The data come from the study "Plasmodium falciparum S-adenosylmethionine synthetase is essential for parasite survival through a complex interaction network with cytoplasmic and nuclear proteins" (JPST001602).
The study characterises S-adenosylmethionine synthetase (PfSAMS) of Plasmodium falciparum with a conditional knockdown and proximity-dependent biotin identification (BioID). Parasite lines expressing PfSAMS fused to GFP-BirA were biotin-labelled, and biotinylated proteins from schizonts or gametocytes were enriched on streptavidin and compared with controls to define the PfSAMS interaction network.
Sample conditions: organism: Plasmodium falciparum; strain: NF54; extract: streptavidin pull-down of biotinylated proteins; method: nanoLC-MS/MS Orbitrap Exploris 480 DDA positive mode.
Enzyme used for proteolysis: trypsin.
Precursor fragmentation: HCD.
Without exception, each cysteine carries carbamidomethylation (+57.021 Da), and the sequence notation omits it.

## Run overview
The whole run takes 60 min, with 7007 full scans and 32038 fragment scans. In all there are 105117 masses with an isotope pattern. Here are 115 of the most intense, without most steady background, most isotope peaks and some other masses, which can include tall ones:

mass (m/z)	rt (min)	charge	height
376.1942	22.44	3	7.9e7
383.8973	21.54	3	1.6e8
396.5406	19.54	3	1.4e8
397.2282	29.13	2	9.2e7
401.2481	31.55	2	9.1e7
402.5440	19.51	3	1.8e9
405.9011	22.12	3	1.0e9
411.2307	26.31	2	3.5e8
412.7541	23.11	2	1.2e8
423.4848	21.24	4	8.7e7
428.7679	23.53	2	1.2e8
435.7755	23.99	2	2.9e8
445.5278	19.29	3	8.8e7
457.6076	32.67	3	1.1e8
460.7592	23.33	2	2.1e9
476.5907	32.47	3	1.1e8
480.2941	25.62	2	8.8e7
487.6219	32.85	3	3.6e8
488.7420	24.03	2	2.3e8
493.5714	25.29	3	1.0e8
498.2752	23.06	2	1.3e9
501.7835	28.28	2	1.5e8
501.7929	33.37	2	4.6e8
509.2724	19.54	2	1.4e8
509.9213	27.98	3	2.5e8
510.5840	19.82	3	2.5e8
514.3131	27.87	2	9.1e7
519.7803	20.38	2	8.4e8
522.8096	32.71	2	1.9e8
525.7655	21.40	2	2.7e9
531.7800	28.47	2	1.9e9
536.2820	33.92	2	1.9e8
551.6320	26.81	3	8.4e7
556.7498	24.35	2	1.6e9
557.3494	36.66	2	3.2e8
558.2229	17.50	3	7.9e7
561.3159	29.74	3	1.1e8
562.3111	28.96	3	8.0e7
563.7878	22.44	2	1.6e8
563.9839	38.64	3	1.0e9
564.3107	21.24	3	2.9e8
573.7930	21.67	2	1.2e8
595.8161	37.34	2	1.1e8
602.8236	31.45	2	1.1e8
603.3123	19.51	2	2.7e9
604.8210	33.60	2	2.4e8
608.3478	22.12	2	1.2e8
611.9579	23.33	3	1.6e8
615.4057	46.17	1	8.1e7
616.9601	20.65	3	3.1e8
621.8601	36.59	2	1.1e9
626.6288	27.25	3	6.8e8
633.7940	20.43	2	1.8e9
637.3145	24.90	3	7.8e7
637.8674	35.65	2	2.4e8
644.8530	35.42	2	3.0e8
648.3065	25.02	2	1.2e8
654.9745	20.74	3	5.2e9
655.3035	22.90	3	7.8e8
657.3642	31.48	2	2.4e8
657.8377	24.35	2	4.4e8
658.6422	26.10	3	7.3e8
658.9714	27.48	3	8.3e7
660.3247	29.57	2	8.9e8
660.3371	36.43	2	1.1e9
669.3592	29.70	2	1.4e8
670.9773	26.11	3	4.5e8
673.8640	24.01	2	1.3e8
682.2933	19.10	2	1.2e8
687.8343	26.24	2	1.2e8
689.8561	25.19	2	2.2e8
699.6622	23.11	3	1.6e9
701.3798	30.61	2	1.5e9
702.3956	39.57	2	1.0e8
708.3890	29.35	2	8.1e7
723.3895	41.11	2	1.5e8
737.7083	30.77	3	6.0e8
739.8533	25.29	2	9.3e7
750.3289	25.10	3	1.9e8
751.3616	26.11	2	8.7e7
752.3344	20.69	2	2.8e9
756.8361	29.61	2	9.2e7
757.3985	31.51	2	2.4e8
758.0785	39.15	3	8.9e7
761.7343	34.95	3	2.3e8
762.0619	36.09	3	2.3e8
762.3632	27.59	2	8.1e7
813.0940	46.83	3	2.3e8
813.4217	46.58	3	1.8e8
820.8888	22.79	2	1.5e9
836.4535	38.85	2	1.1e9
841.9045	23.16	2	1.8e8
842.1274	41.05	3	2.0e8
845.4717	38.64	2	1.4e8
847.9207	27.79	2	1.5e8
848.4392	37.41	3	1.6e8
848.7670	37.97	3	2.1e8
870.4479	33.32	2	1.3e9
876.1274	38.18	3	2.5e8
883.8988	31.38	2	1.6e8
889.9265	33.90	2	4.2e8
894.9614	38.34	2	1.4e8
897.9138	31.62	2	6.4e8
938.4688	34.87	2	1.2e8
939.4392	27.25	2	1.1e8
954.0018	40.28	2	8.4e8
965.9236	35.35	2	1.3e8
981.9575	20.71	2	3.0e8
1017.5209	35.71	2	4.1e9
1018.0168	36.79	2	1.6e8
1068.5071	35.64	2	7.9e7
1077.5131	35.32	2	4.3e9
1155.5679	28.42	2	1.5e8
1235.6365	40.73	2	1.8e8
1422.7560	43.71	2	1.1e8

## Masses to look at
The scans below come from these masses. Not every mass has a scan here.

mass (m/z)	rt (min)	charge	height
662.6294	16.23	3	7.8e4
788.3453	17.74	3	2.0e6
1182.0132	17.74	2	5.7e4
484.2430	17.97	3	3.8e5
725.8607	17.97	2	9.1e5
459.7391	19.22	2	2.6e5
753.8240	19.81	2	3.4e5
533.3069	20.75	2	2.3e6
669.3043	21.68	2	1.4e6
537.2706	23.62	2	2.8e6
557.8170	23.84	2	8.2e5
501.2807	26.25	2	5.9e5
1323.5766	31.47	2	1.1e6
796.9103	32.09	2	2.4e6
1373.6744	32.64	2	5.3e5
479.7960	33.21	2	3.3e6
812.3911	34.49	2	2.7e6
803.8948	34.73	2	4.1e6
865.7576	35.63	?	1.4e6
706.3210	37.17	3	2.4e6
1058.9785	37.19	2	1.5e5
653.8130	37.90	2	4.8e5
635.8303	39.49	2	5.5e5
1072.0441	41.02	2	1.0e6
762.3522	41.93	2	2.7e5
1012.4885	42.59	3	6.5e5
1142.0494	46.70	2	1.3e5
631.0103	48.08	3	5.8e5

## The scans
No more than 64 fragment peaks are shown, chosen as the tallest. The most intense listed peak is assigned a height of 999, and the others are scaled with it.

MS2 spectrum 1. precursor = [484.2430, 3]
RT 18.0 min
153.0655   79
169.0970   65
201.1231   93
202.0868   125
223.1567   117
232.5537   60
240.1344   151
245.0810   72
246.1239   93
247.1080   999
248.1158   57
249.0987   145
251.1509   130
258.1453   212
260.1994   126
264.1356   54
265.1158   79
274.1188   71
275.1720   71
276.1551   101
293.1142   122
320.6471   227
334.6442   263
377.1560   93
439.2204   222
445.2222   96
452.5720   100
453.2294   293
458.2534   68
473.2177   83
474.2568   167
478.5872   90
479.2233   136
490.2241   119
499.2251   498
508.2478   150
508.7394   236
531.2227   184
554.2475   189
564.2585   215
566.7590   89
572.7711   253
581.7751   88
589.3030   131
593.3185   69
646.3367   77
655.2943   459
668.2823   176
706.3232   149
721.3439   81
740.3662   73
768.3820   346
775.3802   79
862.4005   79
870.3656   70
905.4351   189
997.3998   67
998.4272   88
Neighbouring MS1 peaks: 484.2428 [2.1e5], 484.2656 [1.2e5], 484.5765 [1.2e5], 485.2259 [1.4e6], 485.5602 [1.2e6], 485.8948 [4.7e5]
Peak assignments:
y2+ +QK: 275.1720
y5+ +EEI: 646.3367
y6+ +E: 775.3802
y7+ +S: 862.4005
b4+: 458.2534
b5+ +M: 589.3030
y2-NH3+: 258.1453
Candidate: KIESMSEEEIQK [0.90]

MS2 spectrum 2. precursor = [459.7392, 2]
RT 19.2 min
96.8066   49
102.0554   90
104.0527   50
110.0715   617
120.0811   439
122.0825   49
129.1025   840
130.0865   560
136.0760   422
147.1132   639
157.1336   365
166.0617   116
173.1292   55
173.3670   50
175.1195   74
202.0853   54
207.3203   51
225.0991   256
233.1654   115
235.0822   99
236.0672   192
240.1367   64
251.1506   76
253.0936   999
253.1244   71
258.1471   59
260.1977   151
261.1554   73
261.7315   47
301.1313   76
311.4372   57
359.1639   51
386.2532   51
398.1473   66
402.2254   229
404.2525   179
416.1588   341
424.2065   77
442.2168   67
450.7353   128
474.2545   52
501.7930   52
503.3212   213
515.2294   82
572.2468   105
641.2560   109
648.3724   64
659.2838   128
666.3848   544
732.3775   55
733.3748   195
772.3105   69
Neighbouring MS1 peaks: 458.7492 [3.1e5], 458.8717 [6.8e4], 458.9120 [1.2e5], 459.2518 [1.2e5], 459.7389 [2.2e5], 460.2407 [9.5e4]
Peak assignments:
y1+ +K: 147.1132
y2+ +L: 260.1977
y4+ +GS: 404.2525
y5+ +V: 503.3212
y6+ +Y: 666.3848
y7++ +H: 402.2254
b2+ +DH: 253.0936
b3+ +Y: 416.1588
b4+ +V: 515.2294
b5+ +G: 572.2468
b6+ +S: 659.2838
y1-H2O+: 129.1025
y1-NH3+: 130.0865
y6-H2O+: 648.3724
b2-H2O+: 235.0822
b3-H2O+: 398.1473
a2+: 225.0991
prec-H2O++: 450.7353
int. GSL-H2O: 240.1367
int. GSL: 258.1471
int. HY: 301.1313
imm. H: 110.0715
imm. Y: 136.0760
Candidate: DHYVGSLK [0.99]

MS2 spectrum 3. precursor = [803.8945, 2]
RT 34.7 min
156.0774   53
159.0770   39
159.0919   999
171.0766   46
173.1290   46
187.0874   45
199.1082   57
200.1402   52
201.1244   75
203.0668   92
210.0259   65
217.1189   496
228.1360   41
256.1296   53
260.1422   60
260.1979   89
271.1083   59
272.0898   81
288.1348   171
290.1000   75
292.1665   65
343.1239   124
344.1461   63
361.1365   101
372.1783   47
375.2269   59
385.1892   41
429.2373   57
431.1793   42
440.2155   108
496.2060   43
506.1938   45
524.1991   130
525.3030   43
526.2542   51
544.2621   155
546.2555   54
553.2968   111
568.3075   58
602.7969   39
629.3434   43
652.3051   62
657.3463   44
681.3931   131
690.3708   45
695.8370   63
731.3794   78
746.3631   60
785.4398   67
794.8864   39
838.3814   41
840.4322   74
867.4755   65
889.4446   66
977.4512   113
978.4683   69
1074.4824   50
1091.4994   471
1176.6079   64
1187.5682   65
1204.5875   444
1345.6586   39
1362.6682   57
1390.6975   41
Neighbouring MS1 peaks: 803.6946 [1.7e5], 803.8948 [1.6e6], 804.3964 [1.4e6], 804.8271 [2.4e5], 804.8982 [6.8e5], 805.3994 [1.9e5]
Peak assignments:
y2+ +TP: 217.1189
b2+ +SD: 203.0668
b3+ +S: 290.1000
b4+ +A: 361.1365
b5+ +Y: 524.1991
b9+: 977.4512
b10+ +N: 1091.4994
b10++: 546.2555
b11+ +I: 1204.5875
b11++: 602.7969
b12++ +W: 695.8370
b13++ +T: 746.3631
y2-H2O+: 199.1082
y3-H2O+: 385.1892
y7-H2O+: 840.4322
b3-H2O+: 272.0898
b4-H2O+: 343.1239
b5-H2O+: 506.1938
b10-NH3+: 1074.4824
b11-NH3+: 1187.5682
a5+: 496.2060
prec-H2O++: 794.8864
int. SA: 159.0770
int. LN-CO: 200.1402
int. LN: 228.1360
int. WT-CO: 260.1422
int. WT: 288.1348
int. YK: 292.1665
int. PDLN: 440.2155
int. PDLNI: 553.2968
imm. W: 159.0919
Candidate: SDSAYKPDLNIWTP [0.99]

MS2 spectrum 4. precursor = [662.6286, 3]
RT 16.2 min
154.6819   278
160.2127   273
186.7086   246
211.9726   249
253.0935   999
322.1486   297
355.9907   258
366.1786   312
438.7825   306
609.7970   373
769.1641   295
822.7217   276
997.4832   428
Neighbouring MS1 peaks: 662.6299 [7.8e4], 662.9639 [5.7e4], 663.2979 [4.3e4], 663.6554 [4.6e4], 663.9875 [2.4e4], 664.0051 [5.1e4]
Peak assignments:
b2+ +DH: 253.0935
b3+ +I: 366.1786
b5++ +YN: 322.1486
Candidate: DHIYNNTMNNDKDTYK [0.60]

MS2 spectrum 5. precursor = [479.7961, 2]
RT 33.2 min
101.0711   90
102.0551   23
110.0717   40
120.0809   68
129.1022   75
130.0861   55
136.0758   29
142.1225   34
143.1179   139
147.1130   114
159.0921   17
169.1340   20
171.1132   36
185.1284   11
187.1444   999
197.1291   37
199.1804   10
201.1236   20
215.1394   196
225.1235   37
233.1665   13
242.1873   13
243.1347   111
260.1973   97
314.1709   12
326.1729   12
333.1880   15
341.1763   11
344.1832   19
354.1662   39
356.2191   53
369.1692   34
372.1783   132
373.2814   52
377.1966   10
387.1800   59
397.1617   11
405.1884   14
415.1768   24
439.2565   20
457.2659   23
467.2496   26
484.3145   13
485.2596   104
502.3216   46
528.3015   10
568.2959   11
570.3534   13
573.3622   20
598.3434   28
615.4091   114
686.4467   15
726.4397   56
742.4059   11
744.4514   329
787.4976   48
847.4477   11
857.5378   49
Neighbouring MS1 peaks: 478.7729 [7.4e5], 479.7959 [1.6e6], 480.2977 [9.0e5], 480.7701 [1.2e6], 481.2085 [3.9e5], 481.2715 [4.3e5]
Peak assignments:
y1+ +K: 147.1130
y2+ +I: 260.1973
y3+ +L: 373.2814
y4+ +E: 502.3216
y5+ +L: 615.4091
y6+ +E: 744.4514
y7+ +L: 857.5378
b2+ +TL: 215.1394
b3+ +E: 344.1832
b4+ +L: 457.2659
y1-H2O+: 129.1022
y1-NH3+: 130.0861
y2-H2O+: 242.1873
y4-H2O+: 484.3145
y6-H2O+: 726.4397
b2-H2O+: 197.1291
b3-H2O+: 326.1729
b4-H2O+: 439.2565
b5-H2O+: 568.2959
a2+: 187.1444
int. LE-H2O: 225.1235
int. LE: 243.1347
int. ELE-H2O: 354.1662
int. LEL: 356.2191
int. ELE: 372.1783
int. LELE: 485.2596
imm. E: 102.0551
Candidate: TLELELIK [0.99]

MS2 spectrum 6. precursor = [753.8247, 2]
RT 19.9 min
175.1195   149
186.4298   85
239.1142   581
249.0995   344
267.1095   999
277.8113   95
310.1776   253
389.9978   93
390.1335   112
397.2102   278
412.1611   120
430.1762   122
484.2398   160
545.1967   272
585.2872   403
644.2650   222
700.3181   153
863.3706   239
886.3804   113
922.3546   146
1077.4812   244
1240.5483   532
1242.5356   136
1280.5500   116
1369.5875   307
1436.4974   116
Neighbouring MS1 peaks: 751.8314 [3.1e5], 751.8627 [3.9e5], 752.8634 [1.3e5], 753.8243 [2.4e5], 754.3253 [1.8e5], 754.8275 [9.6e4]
Peak assignments:
y2+ +YK: 310.1776
y3+ +S: 397.2102
y4+ +S: 484.2398
y5+ +T: 585.2872
y6+ +D: 700.3181
y7+ +Y: 863.3706
y9+ +DV: 1077.4812
y10+ +Y: 1240.5483
y11+ +E: 1369.5875
b2+ +HE: 267.1095
b3+ +Y: 430.1762
b4+ +D: 545.1967
b5+ +V: 644.2650
b7+ +YD: 922.3546
b2-H2O+: 249.0995
b3-H2O+: 412.1611
a2+: 239.1142
Candidate: HEYDVYDTSSYK [0.99]

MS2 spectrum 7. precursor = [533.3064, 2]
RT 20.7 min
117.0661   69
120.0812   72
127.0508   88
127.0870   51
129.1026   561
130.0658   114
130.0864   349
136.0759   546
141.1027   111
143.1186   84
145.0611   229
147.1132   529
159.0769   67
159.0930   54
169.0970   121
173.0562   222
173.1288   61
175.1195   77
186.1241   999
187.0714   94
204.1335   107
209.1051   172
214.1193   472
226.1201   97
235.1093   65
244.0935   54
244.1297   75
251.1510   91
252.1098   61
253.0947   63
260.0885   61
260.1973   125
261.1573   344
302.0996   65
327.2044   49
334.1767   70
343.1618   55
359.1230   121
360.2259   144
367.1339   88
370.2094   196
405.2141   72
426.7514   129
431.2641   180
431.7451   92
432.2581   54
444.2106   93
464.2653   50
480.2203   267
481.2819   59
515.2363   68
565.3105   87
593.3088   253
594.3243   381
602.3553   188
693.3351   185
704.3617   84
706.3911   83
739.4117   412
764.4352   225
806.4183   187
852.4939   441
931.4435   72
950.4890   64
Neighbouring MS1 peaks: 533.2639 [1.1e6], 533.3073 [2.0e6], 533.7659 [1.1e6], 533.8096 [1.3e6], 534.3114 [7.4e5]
Peak assignments:
y1+ +K: 147.1132
y2+ +I: 260.1973
y5+ +NDI: 602.3553
y6+ +H: 739.4117
y6++: 370.2094
y7+ +I: 852.4939
y7++: 426.7514
b2+ +NV: 214.1193
b3+ +I: 327.2044
b4+ +H: 464.2653
b6+ +ND: 693.3351
b7+ +I: 806.4183
y1-H2O+: 129.1026
y1-NH3+: 130.0864
a2+: 186.1241
int. NDI: 343.1618
int. IHND: 480.2203
Candidate: NVIHNDIIK [0.99]

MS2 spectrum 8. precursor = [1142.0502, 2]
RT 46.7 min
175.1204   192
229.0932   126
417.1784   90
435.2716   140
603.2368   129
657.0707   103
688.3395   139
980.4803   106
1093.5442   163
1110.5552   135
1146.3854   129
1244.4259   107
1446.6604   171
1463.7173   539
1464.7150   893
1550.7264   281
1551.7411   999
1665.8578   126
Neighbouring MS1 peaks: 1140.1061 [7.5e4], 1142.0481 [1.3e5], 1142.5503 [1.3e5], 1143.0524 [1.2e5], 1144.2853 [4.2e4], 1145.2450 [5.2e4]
Peak assignments:
y1+ +R: 175.1204
y3+ +FL: 435.2716
y8+: 980.4803
y9+ +L: 1093.5442
y12+ +PSW: 1463.7173
y13+ +S: 1550.7264
y12-NH3+: 1446.6604
b5-NH3+: 603.2368
y12+ M+1: 1464.7150
Candidate: YDLNNISPSWLNAMNDFLR [0.90]

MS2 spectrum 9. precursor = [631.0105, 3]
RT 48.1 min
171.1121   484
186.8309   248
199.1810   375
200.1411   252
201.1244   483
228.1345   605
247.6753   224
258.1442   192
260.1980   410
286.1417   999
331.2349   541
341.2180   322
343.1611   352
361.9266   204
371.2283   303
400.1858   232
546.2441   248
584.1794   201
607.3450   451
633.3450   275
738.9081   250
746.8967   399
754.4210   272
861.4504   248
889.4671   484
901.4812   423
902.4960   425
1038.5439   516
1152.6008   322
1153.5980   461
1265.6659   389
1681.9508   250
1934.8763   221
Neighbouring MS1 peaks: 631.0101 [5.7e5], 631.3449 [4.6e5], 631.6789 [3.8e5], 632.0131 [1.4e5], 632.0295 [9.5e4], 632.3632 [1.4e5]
Peak assignments:
y2+ +LK: 260.1980
y3+ +A: 331.2349
y5+ +FE: 607.3450
y6+ +F: 754.4210
y7+ +F: 901.4812
y8+ +H: 1038.5439
y9+ +N: 1152.6008
y10+ +L: 1265.6659
y10++: 633.3450
y12++ +NL: 746.8967
y15++ +GDI: 889.4671
b2+ +LG: 171.1121
b3+ +D: 286.1417
a3+: 258.1442
int. IN-CO: 200.1411
int. IN: 228.1345
int. INL: 341.2180
int. DIN: 343.1611
int. GDIN: 400.1858
int. NHFF: 546.2441
y9+ M+1: 1153.5980
Candidate: LGDINLLNHFFFEALK [0.99]

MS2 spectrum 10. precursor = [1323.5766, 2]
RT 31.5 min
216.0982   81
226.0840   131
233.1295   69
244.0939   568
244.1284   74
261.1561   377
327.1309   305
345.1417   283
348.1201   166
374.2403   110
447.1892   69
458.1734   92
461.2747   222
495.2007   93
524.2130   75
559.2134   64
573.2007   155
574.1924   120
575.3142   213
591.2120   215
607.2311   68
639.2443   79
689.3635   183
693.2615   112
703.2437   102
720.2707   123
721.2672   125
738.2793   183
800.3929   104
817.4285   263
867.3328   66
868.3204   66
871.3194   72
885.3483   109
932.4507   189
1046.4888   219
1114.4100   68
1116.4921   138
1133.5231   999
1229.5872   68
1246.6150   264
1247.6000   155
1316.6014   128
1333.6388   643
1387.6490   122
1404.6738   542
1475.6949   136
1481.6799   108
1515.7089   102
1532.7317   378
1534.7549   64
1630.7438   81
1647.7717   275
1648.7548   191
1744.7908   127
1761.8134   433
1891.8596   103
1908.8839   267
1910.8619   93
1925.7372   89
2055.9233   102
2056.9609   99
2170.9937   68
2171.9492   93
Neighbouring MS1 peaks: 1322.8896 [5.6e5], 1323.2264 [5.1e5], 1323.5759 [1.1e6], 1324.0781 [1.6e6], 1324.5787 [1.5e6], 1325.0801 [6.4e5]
Peak assignments:
y2+ +NK: 261.1561
y3+ +I: 374.2403
y4+ +S: 461.2747
y5+ +N: 575.3142
y6+ +N: 689.3635
y7+ +Q: 817.4285
y8+ +D: 932.4507
y9+ +N: 1046.4888
y10+ +S: 1133.5231
y11+ +I: 1246.6150
y12+ +S: 1333.6388
y13+ +A: 1404.6738
y14+ +A: 1475.6949
y15+ +G: 1532.7317
y16+ +D: 1647.7717
y17+ +N: 1761.8134
y18+ +F: 1908.8839
y19+ +F: 2055.9233
y20+ +D: 2170.9937
b2+ +NE: 244.0939
b3+ +T: 345.1417
b5+ +MD: 591.2120
b6+ +F: 738.2793
b7+ +F: 885.3483
b9+ +ND: 1114.4100
y2-NH3+: 244.1284
y7-NH3+: 800.3929
y10-NH3+: 1116.4921
y11-NH3+: 1229.5872
y12-NH3+: 1316.6014
y13-NH3+: 1387.6490
y15-NH3+: 1515.7089
y16-NH3+: 1630.7438
y17-NH3+: 1744.7908
y18-NH3+: 1891.8596
b2-H2O+: 226.0840
b3-H2O+: 327.1309
b4-H2O+: 458.1734
b5-H2O+: 573.2007
b5-NH3+: 574.1924
b6-H2O+: 720.2707
b7-H2O+: 867.3328
b7-NH3+: 868.3204
a2+: 216.0982
int. DFFN: 524.2130
Candidate: NETMDFFNDGAASISNDQNNSINK [0.98]

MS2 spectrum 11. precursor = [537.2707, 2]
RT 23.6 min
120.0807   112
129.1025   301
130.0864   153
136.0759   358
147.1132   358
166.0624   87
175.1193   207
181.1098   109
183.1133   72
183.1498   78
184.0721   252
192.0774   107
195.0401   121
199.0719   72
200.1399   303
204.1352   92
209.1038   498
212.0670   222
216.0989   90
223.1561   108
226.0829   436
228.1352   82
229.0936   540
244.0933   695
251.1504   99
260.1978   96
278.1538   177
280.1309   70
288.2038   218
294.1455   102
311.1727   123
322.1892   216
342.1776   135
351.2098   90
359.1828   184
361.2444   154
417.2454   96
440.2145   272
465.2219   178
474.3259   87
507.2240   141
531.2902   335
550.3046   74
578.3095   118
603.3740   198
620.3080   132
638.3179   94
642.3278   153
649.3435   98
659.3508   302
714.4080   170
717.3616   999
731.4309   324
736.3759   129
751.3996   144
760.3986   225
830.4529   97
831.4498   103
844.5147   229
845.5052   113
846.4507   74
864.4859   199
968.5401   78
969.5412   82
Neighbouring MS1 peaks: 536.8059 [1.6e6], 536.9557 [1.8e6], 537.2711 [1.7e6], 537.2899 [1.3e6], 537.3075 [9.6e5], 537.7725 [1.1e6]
Peak assignments:
y1+ +K: 147.1132
y2+ +M: 278.1538
y4+ +ND: 507.2240
y5+ +L: 620.3080
y6+ +P: 717.3616
y6++: 359.1828
y7+ +I: 830.4529
b2+ +EN: 244.0933
y1-H2O+: 129.1025
y1-NH3+: 130.0864
b2-H2O+: 226.0829
a2+: 216.0989
int. PLND: 440.2145
y7+ M+1: 831.4498
Candidate: ENIPLNDMK [0.99]
Probable co-eluting peptide: NNVHIASLTQNEIR (3+), giving y1+ 175.1193, b2+ 229.0936, y2+ 288.2038, y3+ 417.2454, b4+ 465.2219, y4+ 531.2902, b5+ 578.3095, b6+ 649.3435, y5+ 659.3508, b7+ 736.3759, y6+ 760.3986

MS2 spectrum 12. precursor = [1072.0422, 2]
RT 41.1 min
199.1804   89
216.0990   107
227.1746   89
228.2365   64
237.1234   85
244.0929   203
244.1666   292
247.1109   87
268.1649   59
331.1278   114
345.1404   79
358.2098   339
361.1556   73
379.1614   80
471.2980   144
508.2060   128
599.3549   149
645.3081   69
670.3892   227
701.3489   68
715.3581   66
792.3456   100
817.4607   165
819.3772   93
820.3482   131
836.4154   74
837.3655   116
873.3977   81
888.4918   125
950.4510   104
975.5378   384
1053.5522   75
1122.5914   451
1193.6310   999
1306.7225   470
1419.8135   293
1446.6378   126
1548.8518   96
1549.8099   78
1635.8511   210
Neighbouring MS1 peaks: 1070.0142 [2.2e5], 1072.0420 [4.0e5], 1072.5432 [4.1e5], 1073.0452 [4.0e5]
Peak assignments:
y2+ +PK: 244.1666
y3+ +N: 358.2098
y4+ +I: 471.2980
y5+ +Q: 599.3549
y6+ +A: 670.3892
y7+ +F: 817.4607
y8+ +A: 888.4918
y9+ +S: 975.5378
y10+ +F: 1122.5914
y11+ +A: 1193.6310
y12+ +I: 1306.7225
y13+ +L: 1419.8135
y14+ +E: 1548.8518
b3+ +YTN: 379.1614
b4+ +E: 508.2060
b7+ +SEL: 837.3655
b8+ +I: 950.4510
b2-H2O+: 247.1109
b3-H2O+: 361.1556
b7-NH3+: 820.3482
a2+: 237.1234
int. LI-CO: 199.1804
int. TN: 216.0990
int. LI: 227.1746
int. NE: 244.0929
int. NES: 331.1278
int. TNE: 345.1404
Candidate: YTNESELIAFSAFAQINPK [0.99]

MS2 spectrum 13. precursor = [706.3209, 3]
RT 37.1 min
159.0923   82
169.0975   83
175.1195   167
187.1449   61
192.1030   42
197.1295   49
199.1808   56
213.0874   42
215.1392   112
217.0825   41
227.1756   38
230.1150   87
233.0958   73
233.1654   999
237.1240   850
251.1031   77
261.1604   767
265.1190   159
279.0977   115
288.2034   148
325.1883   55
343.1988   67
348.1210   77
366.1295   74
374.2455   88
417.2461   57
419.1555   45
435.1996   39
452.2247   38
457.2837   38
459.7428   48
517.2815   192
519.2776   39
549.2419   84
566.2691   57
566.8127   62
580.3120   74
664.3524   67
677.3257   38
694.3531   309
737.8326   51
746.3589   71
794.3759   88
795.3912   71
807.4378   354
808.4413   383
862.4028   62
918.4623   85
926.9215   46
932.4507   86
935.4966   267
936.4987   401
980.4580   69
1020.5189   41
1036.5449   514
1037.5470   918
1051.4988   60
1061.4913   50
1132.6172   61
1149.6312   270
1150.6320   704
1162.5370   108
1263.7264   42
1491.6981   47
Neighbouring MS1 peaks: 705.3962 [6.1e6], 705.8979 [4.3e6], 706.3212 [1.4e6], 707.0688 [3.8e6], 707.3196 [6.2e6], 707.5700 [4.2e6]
Peak assignments:
y4+: 517.2815
y5+ +F: 664.3524
y6+ +M: 795.3912
y7+ +H: 932.4507
y8+ +E: 1061.4913
y9+ +T: 1162.5370
y12+ +SEI: 1491.6981
y12++: 746.3589
y14++ +TM: 862.4028
y15++ +E: 926.9215
b2+ +TY: 265.1190
y12-NH3++: 737.8326
a2+: 237.1240
Candidate: TYETMSEITEHMFPCIK [0.99]
Probable co-eluting peptide: FLLTQINYELR (2+), giving y1+ 175.1195, b2+ 261.1604, y2+ 288.2034, b3+ 374.2455, y3+ 417.2461, y4+ 580.3120, y5+ 694.3531, y6+ 807.4378, y7+ 935.4966, y8+ 1036.5449, y9+ 1149.6312

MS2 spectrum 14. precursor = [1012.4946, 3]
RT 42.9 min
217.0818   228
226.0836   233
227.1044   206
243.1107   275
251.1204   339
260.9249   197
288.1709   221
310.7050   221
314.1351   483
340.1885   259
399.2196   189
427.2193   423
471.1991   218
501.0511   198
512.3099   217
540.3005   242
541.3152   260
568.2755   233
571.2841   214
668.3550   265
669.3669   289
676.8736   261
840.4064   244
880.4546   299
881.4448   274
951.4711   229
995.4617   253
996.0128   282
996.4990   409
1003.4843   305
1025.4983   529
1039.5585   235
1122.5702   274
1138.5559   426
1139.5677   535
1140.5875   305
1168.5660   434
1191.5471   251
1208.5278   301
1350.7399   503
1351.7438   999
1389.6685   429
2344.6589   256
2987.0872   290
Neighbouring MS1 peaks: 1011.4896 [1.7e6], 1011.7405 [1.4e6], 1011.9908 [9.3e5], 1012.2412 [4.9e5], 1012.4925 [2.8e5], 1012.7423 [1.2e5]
Peak assignments: none made
Candidate: none found

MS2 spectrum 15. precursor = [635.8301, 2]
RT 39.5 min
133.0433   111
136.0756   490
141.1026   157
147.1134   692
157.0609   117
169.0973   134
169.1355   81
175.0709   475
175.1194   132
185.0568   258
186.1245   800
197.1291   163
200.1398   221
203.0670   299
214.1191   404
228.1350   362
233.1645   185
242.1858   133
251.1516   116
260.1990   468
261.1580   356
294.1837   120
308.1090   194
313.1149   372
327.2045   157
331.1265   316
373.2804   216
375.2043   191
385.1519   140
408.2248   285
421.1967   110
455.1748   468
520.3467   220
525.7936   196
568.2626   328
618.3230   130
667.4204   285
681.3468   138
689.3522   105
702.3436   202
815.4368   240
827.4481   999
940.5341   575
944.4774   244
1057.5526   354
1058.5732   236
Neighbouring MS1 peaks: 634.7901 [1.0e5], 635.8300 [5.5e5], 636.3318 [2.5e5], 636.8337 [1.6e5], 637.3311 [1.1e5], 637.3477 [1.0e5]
Peak assignments:
y1+ +K: 147.1134
y2+ +L: 260.1990
y3+ +I: 373.2804
y4+ +F: 520.3467
y5+ +F: 667.4204
y6+ +C: 827.4481
y7+ +I: 940.5341
b2+ +DS: 203.0670
b3+ +Q: 331.1265
y2-H2O+: 242.1858
b2-H2O+: 185.0568
b3-H2O+: 313.1149
a2+: 175.0709
int. CFF: 455.1748
int. ICFF: 568.2626
imm. C(cam): 133.0433
Candidate: DSQICFFILK [0.99]

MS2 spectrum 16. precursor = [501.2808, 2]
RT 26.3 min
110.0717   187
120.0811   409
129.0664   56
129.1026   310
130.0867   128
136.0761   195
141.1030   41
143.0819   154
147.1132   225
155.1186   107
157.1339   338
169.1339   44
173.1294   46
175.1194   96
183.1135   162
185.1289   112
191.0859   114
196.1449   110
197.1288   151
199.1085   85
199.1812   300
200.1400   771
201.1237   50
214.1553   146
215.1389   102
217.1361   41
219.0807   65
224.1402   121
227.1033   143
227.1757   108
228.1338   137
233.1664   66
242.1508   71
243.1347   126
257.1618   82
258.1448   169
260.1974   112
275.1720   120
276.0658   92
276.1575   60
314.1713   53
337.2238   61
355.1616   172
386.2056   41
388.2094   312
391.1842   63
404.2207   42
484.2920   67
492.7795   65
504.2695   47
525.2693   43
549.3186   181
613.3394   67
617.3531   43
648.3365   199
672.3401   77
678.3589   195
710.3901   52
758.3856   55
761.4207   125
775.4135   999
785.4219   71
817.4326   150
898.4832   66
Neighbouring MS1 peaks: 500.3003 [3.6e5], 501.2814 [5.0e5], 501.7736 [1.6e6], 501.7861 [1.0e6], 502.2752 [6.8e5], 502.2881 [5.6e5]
Peak assignments:
y1+ +K: 147.1132
y2+ +E: 276.1575
y3+ +D: 391.1842
y4+ +I: 504.2695
y5+ +L: 617.3531
y7+ +AE: 817.4326
b2+ +AI: 185.1289
y1-H2O+: 129.1026
y1-NH3+: 130.0867
y2-H2O+: 258.1448
a2+: 157.1339
Candidate: AIAELIDEK [0.90]

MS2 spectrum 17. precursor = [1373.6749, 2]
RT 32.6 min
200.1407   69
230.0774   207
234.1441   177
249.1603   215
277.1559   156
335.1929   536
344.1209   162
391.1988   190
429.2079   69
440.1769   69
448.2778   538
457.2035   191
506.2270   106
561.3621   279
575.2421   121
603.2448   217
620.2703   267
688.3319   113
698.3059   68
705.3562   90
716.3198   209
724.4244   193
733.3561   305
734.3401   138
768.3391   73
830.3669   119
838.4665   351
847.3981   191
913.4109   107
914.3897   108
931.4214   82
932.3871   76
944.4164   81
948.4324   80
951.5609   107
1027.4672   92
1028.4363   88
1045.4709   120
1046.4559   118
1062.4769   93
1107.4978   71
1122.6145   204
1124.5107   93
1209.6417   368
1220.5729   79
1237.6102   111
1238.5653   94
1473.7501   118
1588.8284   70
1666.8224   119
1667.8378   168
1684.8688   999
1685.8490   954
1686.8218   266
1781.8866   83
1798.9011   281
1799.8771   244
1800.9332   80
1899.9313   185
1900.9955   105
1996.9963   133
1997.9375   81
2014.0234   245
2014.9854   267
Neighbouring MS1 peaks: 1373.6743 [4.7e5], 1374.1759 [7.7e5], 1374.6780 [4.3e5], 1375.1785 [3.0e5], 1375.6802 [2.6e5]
Peak assignments:
y2+ +SK: 234.1441
y3+ +T: 335.1929
y4+ +I: 448.2778
y5+ +I: 561.3621
y6+ +Y: 724.4244
y7+ +N: 838.4665
y8+ +I: 951.5609
y10+ +GN: 1122.6145
y11+ +S: 1209.6417
y13+ +TY: 1473.7501
y15+ +PN: 1684.8688
y16+ +N: 1798.9011
y17+ +T: 1899.9313
y18+ +N: 2014.0234
b2+ +YI: 277.1559
b3+ +N: 391.1988
b4+ +D: 506.2270
b5+ +N: 620.2703
b6+ +I: 733.3561
b7+ +N: 847.3981
b8+ +T: 948.4324
b9+ +N: 1062.4769
y15-H2O+: 1666.8224
y15-NH3+: 1667.8378
y16-NH3+: 1781.8866
y18-NH3+: 1996.9963
b5-NH3+: 603.2448
b6-NH3+: 716.3198
b7-NH3+: 830.3669
b8-NH3+: 931.4214
b9-NH3+: 1045.4709
a2+: 249.1603
a6+: 705.3562
int. ND: 230.0774
int. NDN: 344.1209
int. INDN: 457.2035
Candidate: YINDNINTNPNTYSGNINYIITSK [0.99]

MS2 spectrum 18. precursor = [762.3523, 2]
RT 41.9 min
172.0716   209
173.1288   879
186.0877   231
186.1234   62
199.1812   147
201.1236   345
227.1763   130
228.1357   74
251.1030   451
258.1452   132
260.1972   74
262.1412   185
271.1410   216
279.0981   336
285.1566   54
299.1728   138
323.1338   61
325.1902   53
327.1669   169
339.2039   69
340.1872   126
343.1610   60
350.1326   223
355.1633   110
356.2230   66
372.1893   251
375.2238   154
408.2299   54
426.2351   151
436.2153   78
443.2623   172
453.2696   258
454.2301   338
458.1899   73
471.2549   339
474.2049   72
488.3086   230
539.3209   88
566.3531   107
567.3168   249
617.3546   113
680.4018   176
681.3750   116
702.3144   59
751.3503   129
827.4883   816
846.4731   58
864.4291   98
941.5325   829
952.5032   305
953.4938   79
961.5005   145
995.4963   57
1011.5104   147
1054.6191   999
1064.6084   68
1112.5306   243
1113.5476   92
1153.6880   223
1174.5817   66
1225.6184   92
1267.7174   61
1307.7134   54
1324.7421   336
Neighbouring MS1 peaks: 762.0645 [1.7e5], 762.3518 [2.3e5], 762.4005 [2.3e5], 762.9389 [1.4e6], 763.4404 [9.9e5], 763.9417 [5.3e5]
Peak assignments:
y6+: 751.3503
y7+ +I: 864.4291
y8+ +F: 1011.5104
y9+ +Y: 1174.5817
b2+ +DY: 279.0981
b3+ +A: 350.1326
a2+: 251.1030
Candidate: DYAYFIMDNLMK [0.90]
Probable co-eluting peptide: SLGNVINPLEIIDK (2+), giving b2+ 201.1236, b3+ 258.1452, y2+ 262.1412, b4+ 372.1893, y3+ 375.2238, b5+ 471.2549, y4+ 488.3086, y5+ 617.3546, y7+ 827.4883, y8+ 941.5325, y9+ 1054.6191, y10+ 1153.6880, y12+ 1324.7421

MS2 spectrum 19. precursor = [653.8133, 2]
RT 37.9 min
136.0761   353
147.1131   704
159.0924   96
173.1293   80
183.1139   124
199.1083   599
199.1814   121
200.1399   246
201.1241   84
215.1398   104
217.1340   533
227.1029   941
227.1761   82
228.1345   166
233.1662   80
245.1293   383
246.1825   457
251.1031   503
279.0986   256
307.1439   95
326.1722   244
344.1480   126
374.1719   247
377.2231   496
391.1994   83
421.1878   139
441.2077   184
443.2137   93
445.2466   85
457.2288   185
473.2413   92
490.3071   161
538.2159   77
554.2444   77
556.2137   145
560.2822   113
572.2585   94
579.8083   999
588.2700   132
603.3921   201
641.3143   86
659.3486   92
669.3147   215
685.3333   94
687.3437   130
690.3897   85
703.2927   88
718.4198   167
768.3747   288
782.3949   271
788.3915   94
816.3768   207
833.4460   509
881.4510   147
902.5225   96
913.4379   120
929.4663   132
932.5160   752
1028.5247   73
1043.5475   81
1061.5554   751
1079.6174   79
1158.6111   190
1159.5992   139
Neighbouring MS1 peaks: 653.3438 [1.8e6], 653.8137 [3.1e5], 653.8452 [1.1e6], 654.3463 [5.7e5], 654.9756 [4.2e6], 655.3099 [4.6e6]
Peak assignments:
y1+ +K: 147.1131
y2+ +C: 307.1439
y3+ +N: 421.1878
y6+ +SFI: 768.3747
y7+ +L: 881.4510
y8+ +F: 1028.5247
b2+ +DY: 279.0986
a2+: 251.1031
imm. Y: 136.0761
Candidate: DYFLSFINCK [0.99]
Probable co-eluting peptide: FPEVDDLIMVK (2+), giving b2+ 245.1293, y2+ 246.1825, b3+ 374.1719, y3+ 377.2231, b4+ 473.2413, y4+ 490.3071, b5+ 588.2700, y5+ 603.3921, b6+ 703.2927, y6+ 718.4198, b7+ 816.3768, y7+ 833.4460, b8+ 929.4663, y8+ 932.5160, y9+ 1061.5554, y10+ 1158.6111

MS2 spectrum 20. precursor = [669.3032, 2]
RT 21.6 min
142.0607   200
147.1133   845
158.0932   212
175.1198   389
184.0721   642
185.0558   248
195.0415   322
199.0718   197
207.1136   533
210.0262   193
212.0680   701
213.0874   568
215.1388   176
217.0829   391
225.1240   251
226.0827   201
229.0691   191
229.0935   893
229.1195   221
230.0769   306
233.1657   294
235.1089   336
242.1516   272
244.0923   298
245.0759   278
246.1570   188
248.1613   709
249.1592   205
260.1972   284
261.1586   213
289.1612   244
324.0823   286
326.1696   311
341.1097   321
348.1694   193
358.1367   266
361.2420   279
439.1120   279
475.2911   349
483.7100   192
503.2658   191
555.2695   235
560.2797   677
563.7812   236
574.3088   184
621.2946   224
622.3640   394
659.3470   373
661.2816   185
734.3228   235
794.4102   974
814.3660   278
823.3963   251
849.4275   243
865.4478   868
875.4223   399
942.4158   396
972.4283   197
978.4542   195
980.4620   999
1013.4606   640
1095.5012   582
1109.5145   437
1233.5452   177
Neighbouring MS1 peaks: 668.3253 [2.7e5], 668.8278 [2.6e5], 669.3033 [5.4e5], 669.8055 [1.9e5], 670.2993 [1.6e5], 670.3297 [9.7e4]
Peak assignments:
y1+ +K: 147.1133
y2+ +T: 248.1613
y3+ +I: 361.2420
y4+ +N: 475.2911
y5+ +F: 622.3640
y7+ +GD: 794.4102
y8+ +A: 865.4478
y9+ +D: 980.4620
y10+ +E: 1109.5145
y10++: 555.2695
b2+ +NN: 229.0935
b3+ +E: 358.1367
b2-NH3+: 212.0680
b3-NH3+: 341.1097
int. DAG: 244.0923
Candidate: NNEDAGDFNITK [0.99]

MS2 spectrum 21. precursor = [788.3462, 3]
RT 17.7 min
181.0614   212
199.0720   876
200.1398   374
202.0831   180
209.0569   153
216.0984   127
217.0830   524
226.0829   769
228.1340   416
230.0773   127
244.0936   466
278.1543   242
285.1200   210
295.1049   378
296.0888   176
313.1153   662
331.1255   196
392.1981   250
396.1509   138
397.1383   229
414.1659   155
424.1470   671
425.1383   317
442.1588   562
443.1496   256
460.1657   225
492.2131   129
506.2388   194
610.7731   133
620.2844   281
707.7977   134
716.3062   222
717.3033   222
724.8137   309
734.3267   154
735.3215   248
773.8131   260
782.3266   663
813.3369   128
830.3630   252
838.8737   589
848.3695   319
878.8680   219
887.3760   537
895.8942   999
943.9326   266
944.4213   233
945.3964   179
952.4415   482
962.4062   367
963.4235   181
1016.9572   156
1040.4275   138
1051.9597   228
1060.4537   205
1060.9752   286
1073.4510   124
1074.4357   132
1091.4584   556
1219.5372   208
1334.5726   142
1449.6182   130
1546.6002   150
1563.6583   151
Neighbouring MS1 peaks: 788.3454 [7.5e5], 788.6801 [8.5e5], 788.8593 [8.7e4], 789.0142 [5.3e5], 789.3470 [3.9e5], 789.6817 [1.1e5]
Peak assignments:
y2+ +MK: 278.1543
y3+ +N: 392.1981
y4+ +N: 506.2388
y5+ +N: 620.2844
y6+ +N: 734.3267
y7+ +N: 848.3695
y8+ +N: 962.4062
y9+ +E: 1091.4584
y10+ +K: 1219.5372
y11+ +D: 1334.5726
y12++ +N: 724.8137
y13+ +D: 1563.6583
y13++: 782.3266
y14++ +L: 838.8737
y15++ +N: 895.8942
y16++ +I: 952.4415
y17++ +E: 1016.9572
b2+ +EN: 244.0936
b3+ +S: 331.1255
b4+ +E: 460.1657
y6-NH3+: 717.3033
y8-NH3+: 945.3964
y9-H2O+: 1073.4510
y9-NH3+: 1074.4357
y12-NH3++: 716.3062
y13-NH3+: 1546.6002
y13-NH3++: 773.8131
y14-NH3++: 830.3630
y15-NH3++: 887.3760
y16-NH3++: 943.9326
y18-NH3++: 1051.9597
b2-H2O+: 226.0829
b3-H2O+: 313.1153
b4-H2O+: 442.1588
b4-NH3+: 443.1496
a2+: 216.0984
int. SE-H2O: 199.0720
int. IN-CO: 200.1398
int. NS: 202.0831
int. SE: 217.0830
int. IN: 228.1340
int. DN: 230.0773
Candidate: ENSEINLDNDKENNNNNNMK [0.99]

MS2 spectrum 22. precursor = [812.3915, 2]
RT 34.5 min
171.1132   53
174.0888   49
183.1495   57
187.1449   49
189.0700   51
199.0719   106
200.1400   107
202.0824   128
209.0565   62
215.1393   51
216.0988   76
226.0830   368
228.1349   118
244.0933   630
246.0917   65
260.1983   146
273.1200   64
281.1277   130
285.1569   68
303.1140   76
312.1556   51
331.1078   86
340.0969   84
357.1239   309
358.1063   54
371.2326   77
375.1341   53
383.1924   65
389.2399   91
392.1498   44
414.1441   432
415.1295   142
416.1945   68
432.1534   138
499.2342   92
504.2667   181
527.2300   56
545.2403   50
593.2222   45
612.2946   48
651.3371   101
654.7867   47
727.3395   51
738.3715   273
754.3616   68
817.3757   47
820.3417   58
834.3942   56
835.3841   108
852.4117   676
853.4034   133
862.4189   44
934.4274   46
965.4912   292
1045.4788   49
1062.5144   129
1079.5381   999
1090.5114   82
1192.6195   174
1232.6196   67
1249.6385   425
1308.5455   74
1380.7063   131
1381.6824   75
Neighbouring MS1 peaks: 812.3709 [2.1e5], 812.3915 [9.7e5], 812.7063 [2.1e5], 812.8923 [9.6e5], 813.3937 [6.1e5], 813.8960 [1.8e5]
Peak assignments:
y2+ +LK: 260.1983
y3+ +E: 389.2399
y4+ +D: 504.2667
y5+ +F: 651.3371
y6+ +S: 738.3715
y7+ +N: 852.4117
y8+ +I: 965.4912
y9+ +N: 1079.5381
y10+ +I: 1192.6195
y11+ +G: 1249.6385
b2+ +EN: 244.0933
b3+ +M: 375.1341
b4+ +G: 432.1534
b5+ +I: 545.2403
y3-H2O+: 371.2326
y7-H2O+: 834.3942
y7-NH3+: 835.3841
y9-NH3+: 1062.5144
y11-NH3+: 1232.6196
b2-H2O+: 226.0830
b3-H2O+: 357.1239
b3-NH3+: 358.1063
b4-H2O+: 414.1441
b4-NH3+: 415.1295
b5-H2O+: 527.2300
b7-H2O+: 754.3616
a2+: 216.0988
int. GI: 171.1132
int. NS-CO: 174.0888
int. MG: 189.0700
int. IN-CO: 200.1400
int. NS: 202.0824
int. IN: 228.1349
int. NM: 246.0917
int. GIN: 285.1569
int. NMG: 303.1140
int. NMGI: 416.1945
Candidate: ENMGININSFDELK [0.99]

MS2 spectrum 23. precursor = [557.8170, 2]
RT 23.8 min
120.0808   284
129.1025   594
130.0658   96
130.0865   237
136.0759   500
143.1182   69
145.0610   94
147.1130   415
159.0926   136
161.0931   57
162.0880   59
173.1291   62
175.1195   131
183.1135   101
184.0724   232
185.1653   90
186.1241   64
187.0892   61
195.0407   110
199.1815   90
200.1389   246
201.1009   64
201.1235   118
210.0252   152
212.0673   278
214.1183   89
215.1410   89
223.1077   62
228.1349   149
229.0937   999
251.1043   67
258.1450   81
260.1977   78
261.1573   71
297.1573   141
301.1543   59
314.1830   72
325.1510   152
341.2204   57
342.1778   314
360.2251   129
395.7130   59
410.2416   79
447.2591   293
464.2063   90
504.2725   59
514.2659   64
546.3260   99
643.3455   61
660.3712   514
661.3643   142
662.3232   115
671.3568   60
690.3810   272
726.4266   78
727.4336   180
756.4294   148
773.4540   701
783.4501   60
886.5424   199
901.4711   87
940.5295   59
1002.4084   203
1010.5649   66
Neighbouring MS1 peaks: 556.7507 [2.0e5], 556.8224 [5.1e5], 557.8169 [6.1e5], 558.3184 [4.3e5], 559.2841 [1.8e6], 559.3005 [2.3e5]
Peak assignments:
y1+ +K: 147.1130
y3+ +NV: 360.2251
y4+ +S: 447.2591
y5+ +V: 546.3260
y6+ +N: 660.3712
y7+ +I: 773.4540
y8+ +I: 886.5424
b2+ +NN: 229.0937
b3+ +I: 342.1778
y1-H2O+: 129.1025
y1-NH3+: 130.0865
y6-NH3+: 643.3455
y7-NH3+: 756.4294
b2-NH3+: 212.0673
b3-NH3+: 325.1510
a2+: 201.1009
a3+: 314.1830
int. NV-CO: 186.1241
int. NI-CO: 200.1389
int. NV: 214.1183
int. NI: 228.1349
int. NII: 341.2204
Candidate: NNIINVSNVK [0.99]

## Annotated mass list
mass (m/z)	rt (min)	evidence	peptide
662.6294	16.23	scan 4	DHIYNNTMNNDKDTYK (uncertain)
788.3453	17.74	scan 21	ENSEINLDNDKENNNNNNMK
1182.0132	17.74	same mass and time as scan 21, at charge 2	ENSEINLDNDKENNNNNNMK
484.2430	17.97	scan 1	KIESMSEEEIQK
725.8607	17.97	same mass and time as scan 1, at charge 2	KIESMSEEEIQK
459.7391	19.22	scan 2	DHYVGSLK
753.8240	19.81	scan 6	HEYDVYDTSSYK
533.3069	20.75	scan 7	NVIHNDIIK
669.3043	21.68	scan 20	NNEDAGDFNITK
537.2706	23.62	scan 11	ENIPLNDMK
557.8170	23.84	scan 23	NNIINVSNVK
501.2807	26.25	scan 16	AIAELIDEK
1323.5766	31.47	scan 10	NETMDFFNDGAASISNDQNNSINK
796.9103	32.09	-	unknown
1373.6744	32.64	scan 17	YINDNINTNPNTYSGNINYIITSK
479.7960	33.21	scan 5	TLELELIK
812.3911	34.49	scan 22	ENMGININSFDELK
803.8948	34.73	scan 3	SDSAYKPDLNIWTP
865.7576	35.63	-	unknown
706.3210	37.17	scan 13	TYETMSEITEHMFPCIK
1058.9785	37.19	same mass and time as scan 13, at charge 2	TYETMSEITEHMFPCIK
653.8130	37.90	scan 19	DYFLSFINCK
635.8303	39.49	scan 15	DSQICFFILK
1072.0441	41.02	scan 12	YTNESELIAFSAFAQINPK
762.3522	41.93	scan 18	DYAYFIMDNLMK
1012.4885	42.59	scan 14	unknown
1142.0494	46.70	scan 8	YDLNNISPSWLNAMNDFLR
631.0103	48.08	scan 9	LGDINLLNHFFFEALK